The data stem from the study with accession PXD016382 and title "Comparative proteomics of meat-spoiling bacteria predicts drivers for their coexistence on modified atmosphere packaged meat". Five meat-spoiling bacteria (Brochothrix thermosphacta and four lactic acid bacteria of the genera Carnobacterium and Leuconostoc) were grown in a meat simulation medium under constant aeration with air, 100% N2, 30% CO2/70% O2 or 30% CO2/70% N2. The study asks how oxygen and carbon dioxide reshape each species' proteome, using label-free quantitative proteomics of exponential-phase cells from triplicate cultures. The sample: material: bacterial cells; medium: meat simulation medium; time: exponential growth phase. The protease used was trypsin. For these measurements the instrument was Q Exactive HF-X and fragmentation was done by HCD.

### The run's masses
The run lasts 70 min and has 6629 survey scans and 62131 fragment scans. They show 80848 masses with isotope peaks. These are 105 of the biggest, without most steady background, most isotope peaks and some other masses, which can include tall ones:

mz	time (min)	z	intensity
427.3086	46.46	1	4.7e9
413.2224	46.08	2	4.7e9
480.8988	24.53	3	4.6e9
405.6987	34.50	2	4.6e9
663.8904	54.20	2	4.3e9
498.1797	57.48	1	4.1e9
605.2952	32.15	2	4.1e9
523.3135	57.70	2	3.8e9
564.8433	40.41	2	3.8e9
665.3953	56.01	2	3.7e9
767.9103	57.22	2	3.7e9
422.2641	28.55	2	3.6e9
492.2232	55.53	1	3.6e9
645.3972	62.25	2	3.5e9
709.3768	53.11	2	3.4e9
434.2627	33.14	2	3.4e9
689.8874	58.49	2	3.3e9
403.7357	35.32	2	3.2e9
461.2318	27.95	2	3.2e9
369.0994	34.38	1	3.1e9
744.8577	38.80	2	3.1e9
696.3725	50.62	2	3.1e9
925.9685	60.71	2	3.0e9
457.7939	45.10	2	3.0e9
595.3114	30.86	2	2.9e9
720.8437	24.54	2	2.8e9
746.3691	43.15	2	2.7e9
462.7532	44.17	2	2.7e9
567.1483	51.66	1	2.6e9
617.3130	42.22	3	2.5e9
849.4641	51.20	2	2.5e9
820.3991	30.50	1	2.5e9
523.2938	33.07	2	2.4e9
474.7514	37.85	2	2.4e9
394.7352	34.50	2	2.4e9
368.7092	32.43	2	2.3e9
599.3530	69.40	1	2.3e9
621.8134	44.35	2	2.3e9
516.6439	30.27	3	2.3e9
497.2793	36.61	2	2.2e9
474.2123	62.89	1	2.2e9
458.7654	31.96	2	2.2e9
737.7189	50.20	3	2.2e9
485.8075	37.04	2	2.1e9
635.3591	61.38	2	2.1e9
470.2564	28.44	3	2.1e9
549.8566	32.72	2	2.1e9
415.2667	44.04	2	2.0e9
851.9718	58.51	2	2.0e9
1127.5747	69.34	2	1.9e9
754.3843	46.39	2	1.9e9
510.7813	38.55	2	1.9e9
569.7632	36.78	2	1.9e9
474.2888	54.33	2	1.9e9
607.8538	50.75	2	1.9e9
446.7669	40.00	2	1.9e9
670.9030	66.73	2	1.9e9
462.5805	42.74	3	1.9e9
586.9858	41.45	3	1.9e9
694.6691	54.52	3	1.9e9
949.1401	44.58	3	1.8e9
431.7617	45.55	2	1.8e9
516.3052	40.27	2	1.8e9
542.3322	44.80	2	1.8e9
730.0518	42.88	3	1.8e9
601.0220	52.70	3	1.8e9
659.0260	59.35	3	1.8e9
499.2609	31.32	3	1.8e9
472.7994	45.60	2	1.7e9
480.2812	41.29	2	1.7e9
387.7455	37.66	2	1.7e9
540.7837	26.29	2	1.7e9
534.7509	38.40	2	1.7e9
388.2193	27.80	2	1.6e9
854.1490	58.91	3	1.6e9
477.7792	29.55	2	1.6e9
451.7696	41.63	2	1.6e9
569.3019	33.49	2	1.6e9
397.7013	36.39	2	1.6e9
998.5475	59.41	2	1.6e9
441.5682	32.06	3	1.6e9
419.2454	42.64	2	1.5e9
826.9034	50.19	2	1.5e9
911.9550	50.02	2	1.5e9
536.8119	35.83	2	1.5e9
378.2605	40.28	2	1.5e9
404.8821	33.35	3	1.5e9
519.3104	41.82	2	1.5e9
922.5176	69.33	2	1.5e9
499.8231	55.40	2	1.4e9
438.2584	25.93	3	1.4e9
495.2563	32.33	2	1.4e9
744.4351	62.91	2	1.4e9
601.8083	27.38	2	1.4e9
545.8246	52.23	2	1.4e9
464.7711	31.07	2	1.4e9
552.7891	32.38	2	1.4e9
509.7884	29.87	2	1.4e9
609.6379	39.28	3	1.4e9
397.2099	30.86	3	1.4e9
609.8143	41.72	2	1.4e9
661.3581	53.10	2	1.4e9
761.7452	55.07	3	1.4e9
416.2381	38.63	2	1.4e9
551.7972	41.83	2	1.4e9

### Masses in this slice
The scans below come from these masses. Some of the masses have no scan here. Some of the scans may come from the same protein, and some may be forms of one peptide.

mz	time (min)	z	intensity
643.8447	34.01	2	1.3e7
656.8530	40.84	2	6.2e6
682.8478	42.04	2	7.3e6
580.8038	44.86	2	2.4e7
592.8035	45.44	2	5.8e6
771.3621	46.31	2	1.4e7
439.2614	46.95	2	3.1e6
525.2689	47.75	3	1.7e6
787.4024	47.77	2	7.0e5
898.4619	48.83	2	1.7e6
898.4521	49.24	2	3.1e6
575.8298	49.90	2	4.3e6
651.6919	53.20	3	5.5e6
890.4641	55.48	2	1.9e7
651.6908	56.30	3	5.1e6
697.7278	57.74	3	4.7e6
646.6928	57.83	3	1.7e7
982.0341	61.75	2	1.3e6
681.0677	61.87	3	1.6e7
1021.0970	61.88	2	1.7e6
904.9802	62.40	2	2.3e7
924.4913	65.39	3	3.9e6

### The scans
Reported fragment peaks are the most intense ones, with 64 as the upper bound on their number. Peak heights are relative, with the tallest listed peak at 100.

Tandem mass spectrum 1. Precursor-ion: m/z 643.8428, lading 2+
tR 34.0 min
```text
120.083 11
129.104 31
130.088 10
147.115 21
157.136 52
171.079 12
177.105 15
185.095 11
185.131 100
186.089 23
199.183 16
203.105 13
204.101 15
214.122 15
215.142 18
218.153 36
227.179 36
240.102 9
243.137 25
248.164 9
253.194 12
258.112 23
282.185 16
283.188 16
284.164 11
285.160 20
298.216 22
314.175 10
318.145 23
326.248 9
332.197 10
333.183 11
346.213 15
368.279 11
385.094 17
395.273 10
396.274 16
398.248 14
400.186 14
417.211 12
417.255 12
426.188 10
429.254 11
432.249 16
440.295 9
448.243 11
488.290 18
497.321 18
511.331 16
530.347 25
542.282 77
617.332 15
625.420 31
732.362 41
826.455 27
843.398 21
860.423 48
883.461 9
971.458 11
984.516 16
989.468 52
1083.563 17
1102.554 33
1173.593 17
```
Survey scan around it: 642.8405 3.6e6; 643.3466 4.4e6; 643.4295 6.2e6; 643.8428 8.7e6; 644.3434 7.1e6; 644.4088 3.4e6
Explained peaks:
  147.115 y1 +K
  218.153 y2 +A
  346.213 y3 +Q
  417.255 y4 +A
  488.290 y5 +A
  617.332 y6 +E
  732.362 y7 +D
  860.423 y8 +Q
  989.468 y9 +E
  1102.554 y10 +L
  1173.593 y11 +A
  185.131 b2 +IA
  298.216 b3 +L
  129.104 y1-H2O
  130.088 y1-NH3
  843.398 y8-NH3
  971.458 y9-H2O
  157.136 a2
  314.175 int(ALE)
  400.186 int(EAAQ)
Sequences that fit:
  IALEQDEAAQAK (high)
From: YlbF family regulator (RAK27_16815, A0AAW9K923)

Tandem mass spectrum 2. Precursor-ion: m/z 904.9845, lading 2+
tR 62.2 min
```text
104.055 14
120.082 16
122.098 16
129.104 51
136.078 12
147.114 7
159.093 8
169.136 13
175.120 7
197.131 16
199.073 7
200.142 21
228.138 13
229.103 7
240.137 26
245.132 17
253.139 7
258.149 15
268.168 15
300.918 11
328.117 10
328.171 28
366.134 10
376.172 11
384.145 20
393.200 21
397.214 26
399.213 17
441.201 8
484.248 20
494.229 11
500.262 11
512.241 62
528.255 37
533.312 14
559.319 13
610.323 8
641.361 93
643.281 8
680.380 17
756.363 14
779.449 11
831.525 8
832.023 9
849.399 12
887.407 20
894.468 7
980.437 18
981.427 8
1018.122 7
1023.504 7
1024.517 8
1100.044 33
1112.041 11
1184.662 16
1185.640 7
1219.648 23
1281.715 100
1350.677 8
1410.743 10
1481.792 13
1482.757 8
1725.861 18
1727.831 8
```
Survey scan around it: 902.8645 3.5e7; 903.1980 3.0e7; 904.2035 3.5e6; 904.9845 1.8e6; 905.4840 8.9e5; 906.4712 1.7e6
Explained peaks:
  175.120 y1 +R
  1184.662 y11
  1281.715 y12 +P
  641.361 y12(2+)
  1410.743 y13 +E
  1481.792 y14 +A
  229.103 b2 +MP
  328.171 b3 +V
  399.213 b4 +A
  528.255 b5 +E
  500.262 a5
  268.168 int(PVA)
  397.214 int(PVAE)
  104.055 imm(M)
Sequences that fit:
  MPVAEPPAENIVAMIAR (fairly high)
From: DUF1642 domain-containing protein (RAK27_05600, A0AAW9K192)

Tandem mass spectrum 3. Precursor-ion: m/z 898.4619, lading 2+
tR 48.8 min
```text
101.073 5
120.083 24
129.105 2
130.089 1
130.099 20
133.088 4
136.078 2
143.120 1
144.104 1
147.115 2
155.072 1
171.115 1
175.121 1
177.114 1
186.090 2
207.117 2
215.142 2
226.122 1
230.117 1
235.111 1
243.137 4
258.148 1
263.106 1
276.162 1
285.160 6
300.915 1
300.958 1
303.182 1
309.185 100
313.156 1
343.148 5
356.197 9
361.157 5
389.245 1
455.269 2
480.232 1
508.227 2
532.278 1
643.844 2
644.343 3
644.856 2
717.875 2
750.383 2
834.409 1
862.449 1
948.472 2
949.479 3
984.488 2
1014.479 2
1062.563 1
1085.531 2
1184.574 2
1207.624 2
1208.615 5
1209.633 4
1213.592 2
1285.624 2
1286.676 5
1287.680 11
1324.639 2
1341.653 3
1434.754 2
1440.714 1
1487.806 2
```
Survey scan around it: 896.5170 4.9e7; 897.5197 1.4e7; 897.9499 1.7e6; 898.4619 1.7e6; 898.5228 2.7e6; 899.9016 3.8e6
Explained peaks:
  147.115 y1 +K
  276.162 y2 +E
  389.245 y3 +L
  750.383 y6 +M[+15.9949]DV
  984.488 y8 +SF
  1085.531 y9 +T
  1213.592 y10 +Q
  1341.653 y11 +Q
  1440.714 y12 +V
  171.115 b2 +AV
  285.160 b3 +N
  356.197 b4 +A
  455.269 b5 +V
  129.105 y1-H2O
  130.089 y1-NH3
  258.148 y2-H2O
  143.120 a2
  101.073 imm(Q)
  120.083 imm(F)
Sequences that fit:
  AVNAVQQTSFM[+15.9949]DVLEK (high)
From: DUF1642 domain-containing protein (RAK27_05600, A0AAW9K192)

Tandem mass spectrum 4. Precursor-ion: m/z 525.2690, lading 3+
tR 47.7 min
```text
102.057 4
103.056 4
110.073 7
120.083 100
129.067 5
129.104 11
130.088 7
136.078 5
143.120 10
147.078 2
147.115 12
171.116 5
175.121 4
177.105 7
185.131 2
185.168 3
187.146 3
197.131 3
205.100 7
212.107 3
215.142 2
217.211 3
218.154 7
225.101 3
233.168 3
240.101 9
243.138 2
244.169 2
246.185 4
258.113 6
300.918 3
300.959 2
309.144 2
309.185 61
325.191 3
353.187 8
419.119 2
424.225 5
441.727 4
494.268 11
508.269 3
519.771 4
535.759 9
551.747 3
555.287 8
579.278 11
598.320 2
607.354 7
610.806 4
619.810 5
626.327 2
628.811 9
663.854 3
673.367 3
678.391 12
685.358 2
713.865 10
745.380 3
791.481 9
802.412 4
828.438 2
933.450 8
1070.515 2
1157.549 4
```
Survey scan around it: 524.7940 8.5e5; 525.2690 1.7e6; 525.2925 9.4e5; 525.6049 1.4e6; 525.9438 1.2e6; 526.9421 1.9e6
Explained peaks:
  147.115 y1 +K
  246.185 y2 +V
  673.367 y5 +YYT
  802.412 y6 +E
  933.450 y7 +M
  1070.515 y8 +H
  535.759 y8(2+)
  1157.549 y9 +S
  579.278 y9(2+)
  628.811 y10(2+) +V
  685.358 y11(2+) +I
  713.865 y12(2+) +G
  205.100 b2 +FG
  129.104 y1-H2O
  130.088 y1-NH3
  619.810 y10-H2O(2+)
  177.105 a2
  143.120 int(GI-CO)
  171.116 int(GI)
  225.101 int(SH)
  102.057 imm(E)
  110.073 imm(H)
  120.083 imm(F)
  136.078 imm(Y)
Sequences that fit:
  FGIVSHMEYYTVK (high)
From: Holliday junction branch migration complex subunit RuvB (ruvB, A0AAW9JP92)
Further peaks fit a co-eluting peptide: EQIAIFEAK/2 at m/z 524.80, with y2 218.154, b2 258.113, y4 494.268, y5 607.354, y6 678.391, y7 791.481

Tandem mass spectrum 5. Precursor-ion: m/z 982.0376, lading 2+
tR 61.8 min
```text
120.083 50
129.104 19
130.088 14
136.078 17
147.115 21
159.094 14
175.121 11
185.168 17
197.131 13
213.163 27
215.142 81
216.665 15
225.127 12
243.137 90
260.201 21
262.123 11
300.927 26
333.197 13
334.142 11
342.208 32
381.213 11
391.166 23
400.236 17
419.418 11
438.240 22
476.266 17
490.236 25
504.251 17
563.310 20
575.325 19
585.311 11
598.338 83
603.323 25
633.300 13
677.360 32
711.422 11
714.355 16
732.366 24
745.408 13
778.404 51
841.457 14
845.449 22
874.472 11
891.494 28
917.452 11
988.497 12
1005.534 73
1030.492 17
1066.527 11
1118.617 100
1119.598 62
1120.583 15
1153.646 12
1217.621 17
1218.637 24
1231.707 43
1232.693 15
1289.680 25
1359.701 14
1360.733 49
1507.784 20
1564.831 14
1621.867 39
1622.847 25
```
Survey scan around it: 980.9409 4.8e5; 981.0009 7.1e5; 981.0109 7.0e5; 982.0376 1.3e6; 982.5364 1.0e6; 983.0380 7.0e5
Explained peaks:
  147.115 y1 +K
  260.201 y2 +I
  563.310 y5 +STD
  677.360 y6 +N
  778.404 y7 +T
  891.494 y8 +L
  1005.534 y9 +N
  1118.617 y10 +L
  1231.707 y11 +I
  1564.831 y14 +GFE
  1621.867 y15 +G
  243.137 b2 +EI
  342.208 b3 +V
  603.323 b6 +GGF
  732.366 b7 +E
  845.449 b8 +I
  129.104 y1-H2O
  130.088 y1-NH3
  874.472 y8-NH3
  988.497 y9-NH3
  745.408 y13-H2O(2+)
  225.127 b2-H2O
  381.213 b4-H2O
  438.240 b5-H2O
  585.311 b6-H2O
  714.355 b7-H2O
  215.142 a2
  575.325 a6
  262.123 int(GGF)
  334.142 int(GFE)
  391.166 int(GGFE)
  120.083 imm(F)
Sequences that fit:
  EIVGGFEILNLTNSTDIK (high)
From: DUF1642 domain-containing protein (RAK27_05600, A0AAW9K192)
Further peaks fit a co-eluting peptide: VLELM[+15.9949]AAVDEYIPTPQR/2 at m/z 981.03, with y1 175.121, b2 213.163, y3 400.236, y5 598.338, y6 711.422, y12 1359.701

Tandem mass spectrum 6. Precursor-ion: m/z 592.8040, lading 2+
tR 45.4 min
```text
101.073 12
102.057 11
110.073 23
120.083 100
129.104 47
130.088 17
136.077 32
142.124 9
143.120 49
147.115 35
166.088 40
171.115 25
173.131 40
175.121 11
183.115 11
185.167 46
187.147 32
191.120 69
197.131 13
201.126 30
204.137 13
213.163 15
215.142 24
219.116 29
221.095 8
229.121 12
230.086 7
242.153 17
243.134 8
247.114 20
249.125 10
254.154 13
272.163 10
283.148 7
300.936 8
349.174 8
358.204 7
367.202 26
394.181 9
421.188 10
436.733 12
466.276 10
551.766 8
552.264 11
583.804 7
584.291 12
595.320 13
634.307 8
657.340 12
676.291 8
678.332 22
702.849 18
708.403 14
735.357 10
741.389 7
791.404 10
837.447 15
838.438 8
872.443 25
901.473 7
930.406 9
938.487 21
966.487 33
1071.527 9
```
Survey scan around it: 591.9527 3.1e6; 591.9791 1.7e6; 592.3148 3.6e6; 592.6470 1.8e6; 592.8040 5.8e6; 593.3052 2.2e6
Explained peaks:
  147.115 y1 +K
  204.137 y2 +G
  367.202 y3 +Y
  466.276 y4 +V
  595.320 y5 +E
  708.403 y6 +I
  837.447 y7 +E
  966.487 y8 +E
  219.116 b2 +AF
  129.104 y1-H2O
  130.088 y1-NH3
  191.120 a2
  583.804 p-H2O(2+)
  584.291 p-NH3(2+)
  102.057 imm(E)
  120.083 imm(F)
  136.077 imm(Y)
Sequences that fit:
  AFEEIEVYGK (high)
From: YlbF family regulator (RAK27_16815, A0AAW9K923)

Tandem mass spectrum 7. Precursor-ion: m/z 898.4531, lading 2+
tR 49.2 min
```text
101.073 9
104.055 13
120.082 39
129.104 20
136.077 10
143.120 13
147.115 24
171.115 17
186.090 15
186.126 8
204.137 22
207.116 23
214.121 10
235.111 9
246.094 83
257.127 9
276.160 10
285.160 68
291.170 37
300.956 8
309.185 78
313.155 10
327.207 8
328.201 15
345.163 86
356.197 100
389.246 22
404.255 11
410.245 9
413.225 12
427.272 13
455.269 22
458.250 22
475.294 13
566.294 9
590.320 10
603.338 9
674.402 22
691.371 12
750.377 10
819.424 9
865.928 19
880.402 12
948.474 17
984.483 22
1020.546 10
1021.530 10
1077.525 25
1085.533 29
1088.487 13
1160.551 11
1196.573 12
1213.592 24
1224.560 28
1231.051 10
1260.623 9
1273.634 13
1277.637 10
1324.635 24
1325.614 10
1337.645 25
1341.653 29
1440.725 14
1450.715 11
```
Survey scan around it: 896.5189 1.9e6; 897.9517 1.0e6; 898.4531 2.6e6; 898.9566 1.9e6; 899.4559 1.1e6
The same precursor as scan 3 and at about the same time. Recurring here: that scan's y2, y3, y6, y8, y9, y10, y11 and y12.
Explained peaks:
  147.115 y1 +K
  276.160 y2 +E
  389.246 y3 +L
  603.338 y5 +DV
  750.377 y6 +M[+15.9949]
  984.483 y8 +SF
  1085.533 y9 +T
  1213.592 y10 +Q
  1341.653 y11 +Q
  1440.725 y12 +V
  171.115 b2 +AV
  285.160 b3 +N
  356.197 b4 +A
  455.269 b5 +V
  129.104 y1-H2O
  1021.530 y9-CH4SO
  1196.573 y10-NH3
  1324.635 y11-NH3
  566.294 b6-NH3
  143.120 a2
  328.201 a4
  427.272 a5
  101.073 imm(Q)
  104.055 imm(M)
  120.082 imm(F)
Sequences that fit:
  AVNAVQQTSFM[+15.9949]DVLEK (fairly high)
From: DUF1642 domain-containing protein (RAK27_05600, A0AAW9K192)
Further peaks fit a co-eluting peptide: MNVLLM[+15.9949]EEQTDALSGK/2 at m/z 897.93, with y2 204.137, b2 246.094, y3 291.170, b3 345.163, y4 404.255, b4 458.250, y5 475.294, y6 590.320, y7 691.371, y9 948.474, y10 1077.525, y11 1224.560, y12 1337.645

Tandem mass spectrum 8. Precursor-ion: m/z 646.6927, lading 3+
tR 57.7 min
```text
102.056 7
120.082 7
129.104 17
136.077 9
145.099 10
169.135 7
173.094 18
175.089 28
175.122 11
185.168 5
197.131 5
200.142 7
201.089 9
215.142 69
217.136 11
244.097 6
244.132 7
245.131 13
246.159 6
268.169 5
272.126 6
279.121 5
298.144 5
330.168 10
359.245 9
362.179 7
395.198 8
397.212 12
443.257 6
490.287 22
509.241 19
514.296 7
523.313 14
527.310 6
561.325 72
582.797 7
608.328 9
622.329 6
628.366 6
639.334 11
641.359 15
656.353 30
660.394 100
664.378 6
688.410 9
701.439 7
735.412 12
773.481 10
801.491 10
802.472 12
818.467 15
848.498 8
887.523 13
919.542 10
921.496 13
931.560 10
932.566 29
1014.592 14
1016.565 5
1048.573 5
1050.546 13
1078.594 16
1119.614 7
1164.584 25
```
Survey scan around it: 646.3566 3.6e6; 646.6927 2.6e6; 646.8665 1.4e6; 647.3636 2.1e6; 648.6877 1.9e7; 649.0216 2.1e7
Explained peaks:
  175.122 y1 +R
  246.159 y2 +A
  359.245 y3 +I
  490.287 y4 +M
  561.325 y5 +A
  660.394 y6 +V
  773.481 y7 +I
  887.523 y8 +N
  1016.565 y9 +E
  641.359 y12(2+) +PPA
  527.310 b5
  656.353 b6 +E
  921.496 b9 +PPA
  1050.546 b10 +E
  1164.584 b11 +N
  582.797 b11(2+)
  639.334 b12(2+) +I
  169.135 int(PV-CO)
  173.094 int(AE-CO)
  197.131 int(PV)
  201.089 int(AE)
  244.097 int(EN)
  268.169 int(PVA)
  298.144 int(AEP)
  395.198 int(AEPP)
  397.212 int(PVAE)
  509.241 int(PPAEN)
  622.329 int(PPAENI)
  102.056 imm(E)
Sequences that fit:
  KMPVAEPPAENIVAMIAR with an M+1 precursor (high)
From: DUF1642 domain-containing protein (RAK27_05600, A0AAW9K192)

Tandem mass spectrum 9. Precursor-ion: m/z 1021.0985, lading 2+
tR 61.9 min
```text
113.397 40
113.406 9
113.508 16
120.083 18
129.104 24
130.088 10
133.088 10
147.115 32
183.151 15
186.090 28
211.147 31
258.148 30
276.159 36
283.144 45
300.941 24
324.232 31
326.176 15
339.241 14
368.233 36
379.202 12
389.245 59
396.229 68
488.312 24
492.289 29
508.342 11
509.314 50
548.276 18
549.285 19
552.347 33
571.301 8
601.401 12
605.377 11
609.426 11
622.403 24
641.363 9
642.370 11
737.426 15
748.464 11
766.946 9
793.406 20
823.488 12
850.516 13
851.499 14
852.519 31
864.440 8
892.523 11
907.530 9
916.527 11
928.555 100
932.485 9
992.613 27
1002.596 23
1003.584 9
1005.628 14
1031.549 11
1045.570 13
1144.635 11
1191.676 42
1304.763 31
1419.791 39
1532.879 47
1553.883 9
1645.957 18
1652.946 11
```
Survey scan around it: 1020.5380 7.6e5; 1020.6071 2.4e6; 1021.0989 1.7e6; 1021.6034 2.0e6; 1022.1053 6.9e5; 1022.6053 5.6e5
Explained peaks:
  147.115 y1 +K
  276.159 y2 +E
  389.245 y3 +I
  488.312 y4 +V
  601.401 y5 +L
  748.464 y6 +F
  1191.676 y10
  1304.763 y11 +L
  1419.791 y12 +D
  1532.879 y13 +L
  766.946 y13(2+)
  1645.957 y14 +L
  823.488 y14(2+)
  928.555 y16(2+) +PL
  186.090 b2 +AN
  283.144 b3 +P
  396.229 b4 +L
  509.314 b5 +L
  622.403 b6 +L
  737.426 b7 +D
  850.516 b8 +L
  907.530 b9 +G
  1553.883 b14
  1652.946 b15 +V
  129.104 y1-H2O
  130.088 y1-NH3
  258.148 y2-H2O
  379.202 b4-NH3
  492.289 b5-NH3
  605.377 b6-NH3
  368.233 a4
  183.151 int(PL-CO)
  211.147 int(PL)
  324.232 int(PLL)
  552.347 int(PLLLD)
  120.083 imm(F)
Sequences that fit:
  ANPLLLDLGEKEFLVIEK (high)
From: DUF1642 domain-containing protein (RAK27_05600, A0AAW9K192)

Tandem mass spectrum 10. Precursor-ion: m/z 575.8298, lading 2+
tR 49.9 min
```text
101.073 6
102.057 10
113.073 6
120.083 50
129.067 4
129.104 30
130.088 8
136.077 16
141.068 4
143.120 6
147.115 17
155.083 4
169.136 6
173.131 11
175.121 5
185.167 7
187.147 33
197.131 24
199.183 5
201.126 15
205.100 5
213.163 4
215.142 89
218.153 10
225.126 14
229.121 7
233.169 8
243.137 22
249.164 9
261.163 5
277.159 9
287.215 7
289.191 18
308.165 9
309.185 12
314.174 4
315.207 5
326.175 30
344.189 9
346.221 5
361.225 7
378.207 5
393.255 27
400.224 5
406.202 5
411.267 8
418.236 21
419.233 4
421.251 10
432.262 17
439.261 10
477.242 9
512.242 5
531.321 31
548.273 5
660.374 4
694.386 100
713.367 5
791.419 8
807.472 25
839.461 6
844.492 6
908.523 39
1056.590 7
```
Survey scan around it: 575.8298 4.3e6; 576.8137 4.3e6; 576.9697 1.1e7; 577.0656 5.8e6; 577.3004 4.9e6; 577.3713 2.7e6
Explained peaks:
  147.115 y1 +K
  218.153 y2 +A
  289.191 y3 +A
  418.236 y4 +E
  531.321 y5 +I
  694.386 y6 +Y
  807.472 y7 +I
  908.523 y8 +T
  243.137 b2 +EL
  344.189 b3 +T
  129.104 y1-H2O
  130.088 y1-NH3
  201.126 y2-NH3
  400.224 y4-H2O
  225.126 b2-H2O
  326.175 b3-H2O
  439.261 b4-H2O
  102.057 a1
  215.142 a2
  249.164 int(IY-CO)
  277.159 int(IY)
  314.174 int(IEA)
  378.207 int(TIY)
  406.202 int(YIE)
  477.242 int(YIEA)
  136.077 imm(Y)
Sequences that fit:
  ELTIYIEAAK (high)
From: Holliday junction branch migration complex subunit RuvB (ruvB, A0AAW9JP92)
Further peaks fit a co-eluting peptide: KNEM[+15.9949]INNFIKPGLEDLAVSR/4 at m/z 576.81, with y1 175.121, y3 361.225, y4 432.262, y6 660.374, y10 1056.590

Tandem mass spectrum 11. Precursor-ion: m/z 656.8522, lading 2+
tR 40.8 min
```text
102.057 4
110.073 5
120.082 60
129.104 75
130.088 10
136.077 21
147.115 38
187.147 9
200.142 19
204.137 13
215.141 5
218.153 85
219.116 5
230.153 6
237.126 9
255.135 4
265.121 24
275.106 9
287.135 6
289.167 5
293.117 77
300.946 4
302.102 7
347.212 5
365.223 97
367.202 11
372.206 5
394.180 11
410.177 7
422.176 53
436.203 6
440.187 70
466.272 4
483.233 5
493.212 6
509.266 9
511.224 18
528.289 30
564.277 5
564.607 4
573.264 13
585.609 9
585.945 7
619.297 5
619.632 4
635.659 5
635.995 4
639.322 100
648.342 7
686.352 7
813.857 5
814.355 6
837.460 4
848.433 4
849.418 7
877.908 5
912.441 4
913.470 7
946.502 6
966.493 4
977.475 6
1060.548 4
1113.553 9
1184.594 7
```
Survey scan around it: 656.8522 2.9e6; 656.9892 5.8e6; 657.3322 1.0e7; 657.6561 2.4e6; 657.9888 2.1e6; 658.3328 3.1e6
Against scan 6, the neutral mass is about 128.10 Da heavier. The peaks in common include scan 6's y1, y2, y3, y4 and y8. Shifted by that mass: that scan's b2 to 347.212 (b3 here).
Explained peaks:
  147.115 y1 +K
  204.137 y2 +G
  367.202 y3 +Y
  466.272 y4 +V
  966.493 y8
  1113.553 y9 +F
  1184.594 y10 +A
  200.142 b2 +KA
  347.212 b3 +F
  946.502 b8
  129.104 y1-H2O
  130.088 y1-NH3
  648.342 p-NH3(2+)
  102.057 imm(E)
  120.082 imm(F)
  136.077 imm(Y)
Sequences that fit:
  KAFEEIEVYGK (high)
From: YlbF family regulator (RAK27_16815, A0AAW9K923)
Further peaks fit a co-eluting peptide: LTKDDNSAFGAYLHM[+15.9949]GGR/3 at m/z 656.99, with b2 215.141, y3 289.167, y4 436.203, y5 573.264, y6 686.352, y7 849.418, y9 977.475

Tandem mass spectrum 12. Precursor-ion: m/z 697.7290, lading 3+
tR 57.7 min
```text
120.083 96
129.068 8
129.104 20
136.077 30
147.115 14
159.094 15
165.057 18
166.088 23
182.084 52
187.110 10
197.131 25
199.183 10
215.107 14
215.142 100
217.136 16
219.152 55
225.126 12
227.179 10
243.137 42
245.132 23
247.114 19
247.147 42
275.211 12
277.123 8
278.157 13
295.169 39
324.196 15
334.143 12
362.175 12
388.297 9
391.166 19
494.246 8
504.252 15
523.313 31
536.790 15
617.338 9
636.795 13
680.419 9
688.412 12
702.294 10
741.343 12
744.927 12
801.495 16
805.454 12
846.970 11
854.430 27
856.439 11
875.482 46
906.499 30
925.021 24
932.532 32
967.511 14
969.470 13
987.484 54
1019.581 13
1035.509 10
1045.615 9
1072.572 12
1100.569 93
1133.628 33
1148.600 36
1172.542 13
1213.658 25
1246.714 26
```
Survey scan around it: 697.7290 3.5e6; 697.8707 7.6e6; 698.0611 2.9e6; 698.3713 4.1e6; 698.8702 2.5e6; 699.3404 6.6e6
Relative to scan 5, the neutral mass is about 128.10 Da heavier. Shared peaks include scan 5's b2 and y1. Shifted by that mass: that scan's y2 to 388.297 (y3 here), y6 to 805.454 (y7 here), y7 to 906.499 (y8 here), y8 to 1019.581 (y9 here), y9 to 1133.628 (y10 here).
Explained peaks:
  147.115 y1 +K
  275.211 y2 +K
  388.297 y3 +I
  805.454 y7
  906.499 y8 +T
  1019.581 y9 +L
  1133.628 y10 +N
  1246.714 y11 +L
  744.927 y13(2+) +EI
  846.970 y15(2+) +GF
  875.482 y16(2+) +G
  925.021 y17(2+) +V
  243.137 b2 +EI
  1072.572 b10
  129.104 y1-H2O
  225.126 b2-H2O
  324.196 b3-H2O
  215.142 a2
  334.143 int(GFE)
  391.166 int(GGFE)
  120.083 imm(F)
Sequences that fit:
  EIVGGFEILNLTNSTDIKK (high)
From: DUF1642 domain-containing protein (RAK27_05600, A0AAW9K192)

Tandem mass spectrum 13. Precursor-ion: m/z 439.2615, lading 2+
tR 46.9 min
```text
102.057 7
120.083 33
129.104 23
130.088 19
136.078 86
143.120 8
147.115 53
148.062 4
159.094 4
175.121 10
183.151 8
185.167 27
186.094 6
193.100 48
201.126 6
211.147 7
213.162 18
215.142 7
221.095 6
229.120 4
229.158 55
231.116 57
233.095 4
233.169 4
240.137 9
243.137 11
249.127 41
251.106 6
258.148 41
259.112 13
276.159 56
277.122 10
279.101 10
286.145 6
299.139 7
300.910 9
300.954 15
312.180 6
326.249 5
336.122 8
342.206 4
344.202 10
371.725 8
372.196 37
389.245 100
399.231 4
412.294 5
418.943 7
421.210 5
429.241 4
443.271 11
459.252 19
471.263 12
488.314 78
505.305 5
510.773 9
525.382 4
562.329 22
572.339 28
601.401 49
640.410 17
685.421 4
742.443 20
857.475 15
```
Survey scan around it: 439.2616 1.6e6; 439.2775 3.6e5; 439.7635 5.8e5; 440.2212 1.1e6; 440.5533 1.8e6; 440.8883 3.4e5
Compared with scan 9, this peptide measures about 1163.67 Da lighter. The peaks in common include that scan's y1, y2, y3, y4 and y5.
Explained peaks:
  147.115 y1 +K
  276.159 y2 +E
  389.245 y3 +I
  488.314 y4 +V
  601.401 y5 +L
  277.122 b2 +EF
  129.104 y1-H2O
  130.088 y1-NH3
  258.148 y2-H2O
  259.112 b2-H2O
  372.196 b3-H2O
  471.263 b4-H2O
  102.057 a1
  249.127 a2
  185.167 int(LV-CO)
  213.162 int(LV)
  215.142 int(IE-CO)
  243.137 int(IE)
  326.249 int(LVI)
  342.206 int(VIE)
  120.083 imm(F)
Sequences that fit:
  EFLVIEK (high)
From: DUF1642 domain-containing protein (RAK27_05600, A0AAW9K192)
Further peaks fit a co-eluting peptide: KLIGIDLGGTTVK/3 at m/z 438.94, with b4 412.294, y5 505.305, b5 525.382, y6 562.329, b6 640.410

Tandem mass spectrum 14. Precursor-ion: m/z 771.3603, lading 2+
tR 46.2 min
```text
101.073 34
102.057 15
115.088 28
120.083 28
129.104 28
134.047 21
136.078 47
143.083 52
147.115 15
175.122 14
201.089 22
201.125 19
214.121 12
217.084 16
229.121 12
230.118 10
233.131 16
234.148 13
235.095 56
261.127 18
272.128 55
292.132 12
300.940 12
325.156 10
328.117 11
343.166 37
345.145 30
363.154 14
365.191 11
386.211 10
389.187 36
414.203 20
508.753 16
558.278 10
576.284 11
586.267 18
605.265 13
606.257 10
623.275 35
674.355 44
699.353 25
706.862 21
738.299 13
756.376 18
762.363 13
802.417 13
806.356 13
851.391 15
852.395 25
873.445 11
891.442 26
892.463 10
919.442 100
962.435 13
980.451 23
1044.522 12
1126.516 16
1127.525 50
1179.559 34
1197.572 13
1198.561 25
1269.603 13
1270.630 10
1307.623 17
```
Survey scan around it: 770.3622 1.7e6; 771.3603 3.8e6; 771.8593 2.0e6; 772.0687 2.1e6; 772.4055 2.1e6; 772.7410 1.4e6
Explained peaks:
  134.047 y1 +D
  235.095 y2 +T
  363.154 y3 +Q
  623.275 y5 +PY
  586.267 b5
  699.353 b6 +L
  756.376 b7 +G
  919.442 b8 +Y
  508.753 b9(2+) +P
  1179.559 b10 +Y
  1307.623 b11 +Q
  217.084 y2-H2O
  345.145 y3-H2O
  605.265 y5-H2O
  558.278 a5
  891.442 a8
  389.187 int(PYQ)
  101.073 imm(Q)
  136.078 imm(Y)
Sequences that fit:
  LGYDHLGYPYQTD (high)
From: Holliday junction branch migration complex subunit RuvB (ruvB, A0AAW9JP92)

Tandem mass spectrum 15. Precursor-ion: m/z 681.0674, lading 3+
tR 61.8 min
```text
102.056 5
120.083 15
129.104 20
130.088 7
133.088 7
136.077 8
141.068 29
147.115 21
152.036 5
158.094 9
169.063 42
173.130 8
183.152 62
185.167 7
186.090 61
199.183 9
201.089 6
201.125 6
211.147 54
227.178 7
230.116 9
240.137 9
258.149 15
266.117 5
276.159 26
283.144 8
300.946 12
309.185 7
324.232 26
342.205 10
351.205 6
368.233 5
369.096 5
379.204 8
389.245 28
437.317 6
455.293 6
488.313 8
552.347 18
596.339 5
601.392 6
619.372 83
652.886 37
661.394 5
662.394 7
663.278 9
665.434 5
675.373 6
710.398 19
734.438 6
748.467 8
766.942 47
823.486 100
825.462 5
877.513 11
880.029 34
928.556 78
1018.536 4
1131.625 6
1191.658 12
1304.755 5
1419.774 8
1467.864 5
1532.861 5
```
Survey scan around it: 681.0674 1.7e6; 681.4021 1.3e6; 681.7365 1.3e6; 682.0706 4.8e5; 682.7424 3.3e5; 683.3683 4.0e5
The same neutral mass as scan 9, in a different charge state and at about the same time. Shared peaks include that scan's y6, y10, y11, y12, y13, y13(2+), y14(2+) and y16(2+).
Explained peaks:
  147.115 y1 +K
  276.159 y2 +E
  389.245 y3 +I
  488.313 y4 +V
  601.392 y5 +L
  748.467 y6 +F
  877.513 y7 +E
  1191.658 y10 +GEK
  596.339 y10(2+)
  1304.755 y11 +L
  652.886 y11(2+)
  1419.774 y12 +D
  710.398 y12(2+)
  1532.861 y13 +L
  766.942 y13(2+)
  823.486 y14(2+) +L
  880.029 y15(2+) +L
  928.556 y16(2+) +P
  619.372 y16(3+)
  186.090 b2 +AN
  283.144 b3 +P
  129.104 y1-H2O
  130.088 y1-NH3
  258.149 y2-H2O
  169.063 b2-NH3
  266.117 b3-NH3
  379.204 b4-NH3
  158.094 a2
  183.152 int(PL-CO)
  199.183 int(LL-CO)
  211.147 int(PL)
  227.178 int(LL)
  324.232 int(PLL)
  342.205 int(LLD)
  437.317 int(PLLL)
  455.293 int(LLLD)
  552.347 int(PLLLD)
  665.434 int(PLLLDL)
  102.056 imm(E)
  120.083 imm(F)
Sequences that fit:
  ANPLLLDLGEKEFLVIEK (high)
From: DUF1642 domain-containing protein (RAK27_05600, A0AAW9K192)

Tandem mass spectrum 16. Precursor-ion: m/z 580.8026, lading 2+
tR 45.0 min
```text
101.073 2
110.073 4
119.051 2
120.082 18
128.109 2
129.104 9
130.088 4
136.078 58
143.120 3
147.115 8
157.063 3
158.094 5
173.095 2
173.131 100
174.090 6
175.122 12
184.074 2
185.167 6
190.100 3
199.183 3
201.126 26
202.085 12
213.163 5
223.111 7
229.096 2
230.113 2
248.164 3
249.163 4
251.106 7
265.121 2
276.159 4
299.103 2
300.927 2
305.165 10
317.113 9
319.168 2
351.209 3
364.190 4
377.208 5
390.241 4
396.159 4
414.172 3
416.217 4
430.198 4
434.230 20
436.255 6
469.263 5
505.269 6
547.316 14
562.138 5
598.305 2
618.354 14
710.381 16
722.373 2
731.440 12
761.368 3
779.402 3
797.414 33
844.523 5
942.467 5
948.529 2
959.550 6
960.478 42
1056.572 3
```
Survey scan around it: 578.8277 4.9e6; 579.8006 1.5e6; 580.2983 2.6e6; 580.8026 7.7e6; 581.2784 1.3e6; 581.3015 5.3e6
Explained peaks:
  147.115 y1 +K
  276.159 y2 +E
  377.208 y3 +T
  434.230 y4 +G
  547.316 y5 +I
  710.381 y6 +Y
  797.414 y7 +S
  960.478 y8 +Y
  201.126 b2 +SL
  364.190 b3 +Y
  129.104 y1-H2O
  130.088 y1-NH3
  416.217 y4-H2O
  779.402 y7-H2O
  942.467 y8-H2O
  173.131 a2
  223.111 int(YS-CO)
  251.106 int(YS)
  396.159 int(YSY-H2O)
  414.172 int(YSY)
  136.078 imm(Y)
Sequences that fit:
  SLYSYIGTEK (high)
From: DUF1642 domain-containing protein (RAK27_05600, A0AAW9K192)
Further peaks fit a co-eluting peptide: NSDLILDAATK/2 at m/z 580.82, with b2 202.085, y2 248.164, b3 317.113, y4 390.241, b4 430.198, y5 505.269, y6 618.354, y7 731.440, y8 844.523, y9 959.550

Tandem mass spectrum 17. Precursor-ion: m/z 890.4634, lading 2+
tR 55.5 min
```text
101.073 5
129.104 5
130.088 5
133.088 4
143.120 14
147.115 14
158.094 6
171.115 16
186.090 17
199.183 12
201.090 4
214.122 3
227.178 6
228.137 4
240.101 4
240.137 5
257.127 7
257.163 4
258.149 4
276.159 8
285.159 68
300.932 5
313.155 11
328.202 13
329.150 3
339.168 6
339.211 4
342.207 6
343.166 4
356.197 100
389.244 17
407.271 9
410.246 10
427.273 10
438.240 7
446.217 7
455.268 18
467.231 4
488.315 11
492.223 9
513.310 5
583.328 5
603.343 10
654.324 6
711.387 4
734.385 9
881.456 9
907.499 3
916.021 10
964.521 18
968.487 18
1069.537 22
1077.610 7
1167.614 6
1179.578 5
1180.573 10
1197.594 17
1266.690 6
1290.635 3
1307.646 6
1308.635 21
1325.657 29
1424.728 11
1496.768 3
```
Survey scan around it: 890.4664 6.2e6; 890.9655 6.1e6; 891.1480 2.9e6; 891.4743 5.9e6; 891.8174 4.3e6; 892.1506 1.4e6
Against scan 7, this peptide measures about 15.98 Da lighter. Shared peaks include that scan's b2, b3, b4, b5, y1, y2, y3 and y5. Moved by the same mass: that scan's y6 to 734.385, y8 to 968.487, y9 to 1069.537, y10 to 1197.594, y11 to 1325.657.
Explained peaks:
  147.115 y1 +K
  276.159 y2 +E
  389.244 y3 +L
  488.315 y4 +V
  603.343 y5 +D
  734.385 y6 +M
  881.456 y7 +F
  968.487 y8 +S
  1069.537 y9 +T
  1197.594 y10 +Q
  1325.657 y11 +Q
  1424.728 y12 +V
  171.115 b2 +AV
  285.159 b3 +N
  356.197 b4 +A
  455.268 b5 +V
  583.328 b6 +Q
  711.387 b7 +Q
  129.104 y1-H2O
  130.088 y1-NH3
  258.149 y2-H2O
  1179.578 y10-H2O
  1180.573 y10-NH3
  1307.646 y11-H2O
  1308.635 y11-NH3
  654.324 y11-H2O(2+)
  339.168 b4-NH3
  438.240 b5-NH3
  143.120 a2
  257.163 a3
  328.202 a4
  427.273 a5
  158.094 int(NA-CO)
  186.090 int(NA)
  214.122 int(VN)
  228.137 int(VQ)
  257.127 int(QQ)
  342.207 int(VLE)
  101.073 imm(Q)
Sequences that fit:
  AVNAVQQTSFMDVLEK (high)
From: DUF1642 domain-containing protein (RAK27_05600, A0AAW9K192)

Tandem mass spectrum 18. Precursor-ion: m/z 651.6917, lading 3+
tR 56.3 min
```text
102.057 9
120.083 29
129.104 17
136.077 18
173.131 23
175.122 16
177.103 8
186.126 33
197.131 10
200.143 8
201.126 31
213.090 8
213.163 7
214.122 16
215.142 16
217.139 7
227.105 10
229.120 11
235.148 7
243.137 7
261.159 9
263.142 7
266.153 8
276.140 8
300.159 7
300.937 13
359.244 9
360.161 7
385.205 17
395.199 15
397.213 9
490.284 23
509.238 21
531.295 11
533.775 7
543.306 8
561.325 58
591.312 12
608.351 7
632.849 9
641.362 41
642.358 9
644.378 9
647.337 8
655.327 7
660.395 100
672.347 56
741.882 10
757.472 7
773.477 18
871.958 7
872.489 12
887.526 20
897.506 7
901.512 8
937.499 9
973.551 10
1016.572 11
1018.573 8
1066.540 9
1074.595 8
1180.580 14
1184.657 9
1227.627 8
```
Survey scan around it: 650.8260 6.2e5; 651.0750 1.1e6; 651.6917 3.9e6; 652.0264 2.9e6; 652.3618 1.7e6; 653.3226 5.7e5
Compared with scan 2, this peptide measures about 144.10 Da heavier. The peaks in common include scan 2's y1, y11 and y12(2+). Moved by the same mass: that scan's b4 to 543.306 (b5 here), b5 to 672.347 (b6 here).
Explained peaks:
  175.122 y1 +R
  359.244 y3 +IA
  490.284 y4 +M
  561.325 y5 +A
  660.395 y6 +V
  773.477 y7 +I
  887.526 y8 +N
  1016.572 y9 +E
  1184.657 y11 +PA
  641.362 y12(2+) +P
  276.140 b2 +KM[+15.9949]
  543.306 b5 +PVA
  672.347 b6 +E
  385.205 b7(2+) +P
  937.499 b9 +PA
  1066.540 b10 +E
  533.775 b10(2+)
  1180.580 b11 +N
  647.337 b12(2+) +I
  632.849 y12-NH3(2+)
  608.351 b6-CH4SO
  655.327 b6-NH3
  197.131 int(PV)
  213.163 int(IV)
  227.105 int(EP)
  266.153 int(PPA)
  300.159 int(VAE)
  395.199 int(AEPP)
  397.213 int(PVAE)
  102.057 imm(E)
Sequences that fit:
  KM[+15.9949]PVAEPPAENIVAMIAR (high)
From: DUF1642 domain-containing protein (RAK27_05600, A0AAW9K192)

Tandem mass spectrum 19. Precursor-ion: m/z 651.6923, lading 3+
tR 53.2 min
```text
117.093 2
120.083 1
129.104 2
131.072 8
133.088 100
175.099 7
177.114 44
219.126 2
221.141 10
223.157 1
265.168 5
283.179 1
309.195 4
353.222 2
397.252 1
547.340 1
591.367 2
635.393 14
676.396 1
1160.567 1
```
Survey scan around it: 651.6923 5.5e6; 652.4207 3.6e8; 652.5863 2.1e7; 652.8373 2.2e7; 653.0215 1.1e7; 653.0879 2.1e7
Explained peaks: -
Sequences that fit:
  KMPVAEPPAENIVAM[+15.9949]IAR (very low)
  KM[+15.9949]PVAEPPAENIVAMIAR (very low)
From: DUF1642 domain-containing protein (RAK27_05600, A0AAW9K192), if the peptide is right

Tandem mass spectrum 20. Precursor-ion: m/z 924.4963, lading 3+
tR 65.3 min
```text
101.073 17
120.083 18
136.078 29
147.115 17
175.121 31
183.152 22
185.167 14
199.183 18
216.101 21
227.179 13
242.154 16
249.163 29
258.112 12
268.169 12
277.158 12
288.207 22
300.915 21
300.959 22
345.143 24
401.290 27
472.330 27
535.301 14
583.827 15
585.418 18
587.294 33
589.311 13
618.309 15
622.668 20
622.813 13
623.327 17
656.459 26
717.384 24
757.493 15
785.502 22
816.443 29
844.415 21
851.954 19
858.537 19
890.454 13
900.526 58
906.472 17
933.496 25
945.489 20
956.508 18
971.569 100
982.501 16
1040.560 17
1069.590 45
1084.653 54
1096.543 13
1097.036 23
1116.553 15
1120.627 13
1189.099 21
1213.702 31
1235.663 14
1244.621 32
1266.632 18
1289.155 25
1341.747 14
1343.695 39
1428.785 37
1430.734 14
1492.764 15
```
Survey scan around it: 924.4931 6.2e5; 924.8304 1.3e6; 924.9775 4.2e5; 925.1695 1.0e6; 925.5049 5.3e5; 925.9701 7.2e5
Explained peaks:
  175.121 y1 +R
  288.207 y2 +L
  401.290 y3 +L
  472.330 y4 +A
  585.418 y5 +L
  656.459 y6 +A
  785.502 y7 +E
  900.526 y8 +D
  971.569 y9 +A
  1084.653 y10 +I
  1213.702 y11 +E
  1341.747 y12 +Q
  1428.785 y13 +S
  589.311 b5
  717.384 b6 +Q
  816.443 b7 +V
  945.489 b8 +E
  1116.553 b10 +GN
  587.294 b11(2+) +G
  1244.621 b12 +A
  622.813 b12(2+)
  1343.695 b13 +V
  1430.734 b14 +S
  844.415 b16(2+) +QE
  199.183 int(LL-CO)
  216.101 int(SQ)
  227.179 int(LL)
  258.112 int(QE)
  345.143 int(SQE)
  101.073 imm(Q)
  120.083 imm(F)
Sequences that fit:
  VRDFAQVEGNGAVSQEIADEALALLR (high)
From: Holliday junction branch migration complex subunit RuvB (ruvB, A0AAW9JP92)

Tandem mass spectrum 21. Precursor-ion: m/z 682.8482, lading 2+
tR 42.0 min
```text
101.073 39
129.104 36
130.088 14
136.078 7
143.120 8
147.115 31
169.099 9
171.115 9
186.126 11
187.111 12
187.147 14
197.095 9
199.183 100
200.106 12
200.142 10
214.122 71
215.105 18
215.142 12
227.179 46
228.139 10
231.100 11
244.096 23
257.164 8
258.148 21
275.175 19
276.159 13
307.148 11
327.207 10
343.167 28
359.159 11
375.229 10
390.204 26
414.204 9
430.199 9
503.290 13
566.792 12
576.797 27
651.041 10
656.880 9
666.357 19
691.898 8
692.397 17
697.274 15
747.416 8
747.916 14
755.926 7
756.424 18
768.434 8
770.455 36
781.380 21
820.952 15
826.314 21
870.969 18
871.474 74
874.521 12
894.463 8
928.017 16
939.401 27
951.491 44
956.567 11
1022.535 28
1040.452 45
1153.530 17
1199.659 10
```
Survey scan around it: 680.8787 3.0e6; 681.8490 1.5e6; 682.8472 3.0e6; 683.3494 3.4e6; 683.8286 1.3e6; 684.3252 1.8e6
Explained peaks:
  147.115 y1 +K
  275.175 y2 +Q
  390.204 y3 +D
  503.290 y4 +I
  666.357 y5 +Y
  781.380 y6 +D
  894.463 y7 +L
  951.491 y8 +G
  1022.535 y9 +A
  215.105 b2 +VD
  343.167 b3 +Q
  414.204 b4 +A
  129.104 y1-H2O
  130.088 y1-NH3
  257.164 y2-H2O
  258.148 y2-NH3
  566.792 y10-H2O(2+)
  197.095 b2-H2O
  187.111 a2
  101.073 imm(Q)
  136.078 imm(Y)
Sequences that fit:
  VDQAGLDYIDQK (high)
From: Holliday junction branch migration complex subunit RuvB (ruvB, A0AAW9JP92)
Further peaks fit a co-eluting peptide: VNITLEC[+57.0215]TEC[+57.0215]K/2 at m/z 683.83, with b2 214.122, y2 307.148, b3 327.207, y5 697.274, y6 826.314, y7 939.401, y8 1040.452

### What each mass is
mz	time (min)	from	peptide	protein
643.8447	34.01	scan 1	IALEQDEAAQAK	YlbF family regulator (A0AAW9K923)
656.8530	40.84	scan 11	KAFEEIEVYGK	YlbF family regulator (A0AAW9K923)
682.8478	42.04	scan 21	VDQAGLDYIDQK	ruvB
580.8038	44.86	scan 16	SLYSYIGTEK	DUF1642 domain-containing protein (A0AAW9K192)
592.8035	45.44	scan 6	AFEEIEVYGK	YlbF family regulator (A0AAW9K923)
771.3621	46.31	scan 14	LGYDHLGYPYQTD	ruvB
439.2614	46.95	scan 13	EFLVIEK	DUF1642 domain-containing protein (A0AAW9K192)
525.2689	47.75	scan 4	FGIVSHMEYYTVK	ruvB
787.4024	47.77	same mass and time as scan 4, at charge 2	FGIVSHMEYYTVK	ruvB
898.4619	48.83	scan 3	AVNAVQQTSFM[+15.9949]DVLEK	DUF1642 domain-containing protein (A0AAW9K192)
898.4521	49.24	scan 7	AVNAVQQTSFM[+15.9949]DVLEK	DUF1642 domain-containing protein (A0AAW9K192)
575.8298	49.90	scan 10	ELTIYIEAAK	ruvB
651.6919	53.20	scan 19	KMPVAEPPAENIVAM[+15.9949]IAR (only a guess)	DUF1642 domain-containing protein (A0AAW9K192), if the peptide is right
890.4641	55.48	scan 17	AVNAVQQTSFMDVLEK	DUF1642 domain-containing protein (A0AAW9K192)
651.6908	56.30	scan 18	KM[+15.9949]PVAEPPAENIVAMIAR	DUF1642 domain-containing protein (A0AAW9K192)
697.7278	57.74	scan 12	EIVGGFEILNLTNSTDIKK	DUF1642 domain-containing protein (A0AAW9K192)
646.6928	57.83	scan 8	KMPVAEPPAENIVAMIAR with an M+1 precursor	DUF1642 domain-containing protein (A0AAW9K192)
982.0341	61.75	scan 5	EIVGGFEILNLTNSTDIK	DUF1642 domain-containing protein (A0AAW9K192)
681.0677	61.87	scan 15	ANPLLLDLGEKEFLVIEK	DUF1642 domain-containing protein (A0AAW9K192)
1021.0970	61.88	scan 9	ANPLLLDLGEKEFLVIEK	DUF1642 domain-containing protein (A0AAW9K192)
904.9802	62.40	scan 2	MPVAEPPAENIVAMIAR	DUF1642 domain-containing protein (A0AAW9K192)
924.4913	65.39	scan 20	VRDFAQVEGNGAVSQEIADEALALLR	ruvB

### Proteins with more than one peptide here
- Scans 1, 6 and 11: 3 peptides of YlbF family regulator (RAK27_16815, A0AAW9K923). These scans cover residues 35-46 and 55-65 of its 144 residues.
- Scans 2, 3, 5, 7, 8, 9, 12, 13, 15, 16, 17 and 18: 8 peptides of DUF1642 domain-containing protein (RAK27_05600, A0AAW9K192). These scans cover residues 2-29, 67-85, 131-146 and 181-198 of its 198 residues. Scan 19 may belong here too.
- Scans 4, 10, 14, 20 and 21: 5 peptides of Holliday junction branch migration complex subunit RuvB (ruvB, A0AAW9JP92). These scans cover residues 41-50, 176-188, 231-268 and 324-336 of its 336 residues.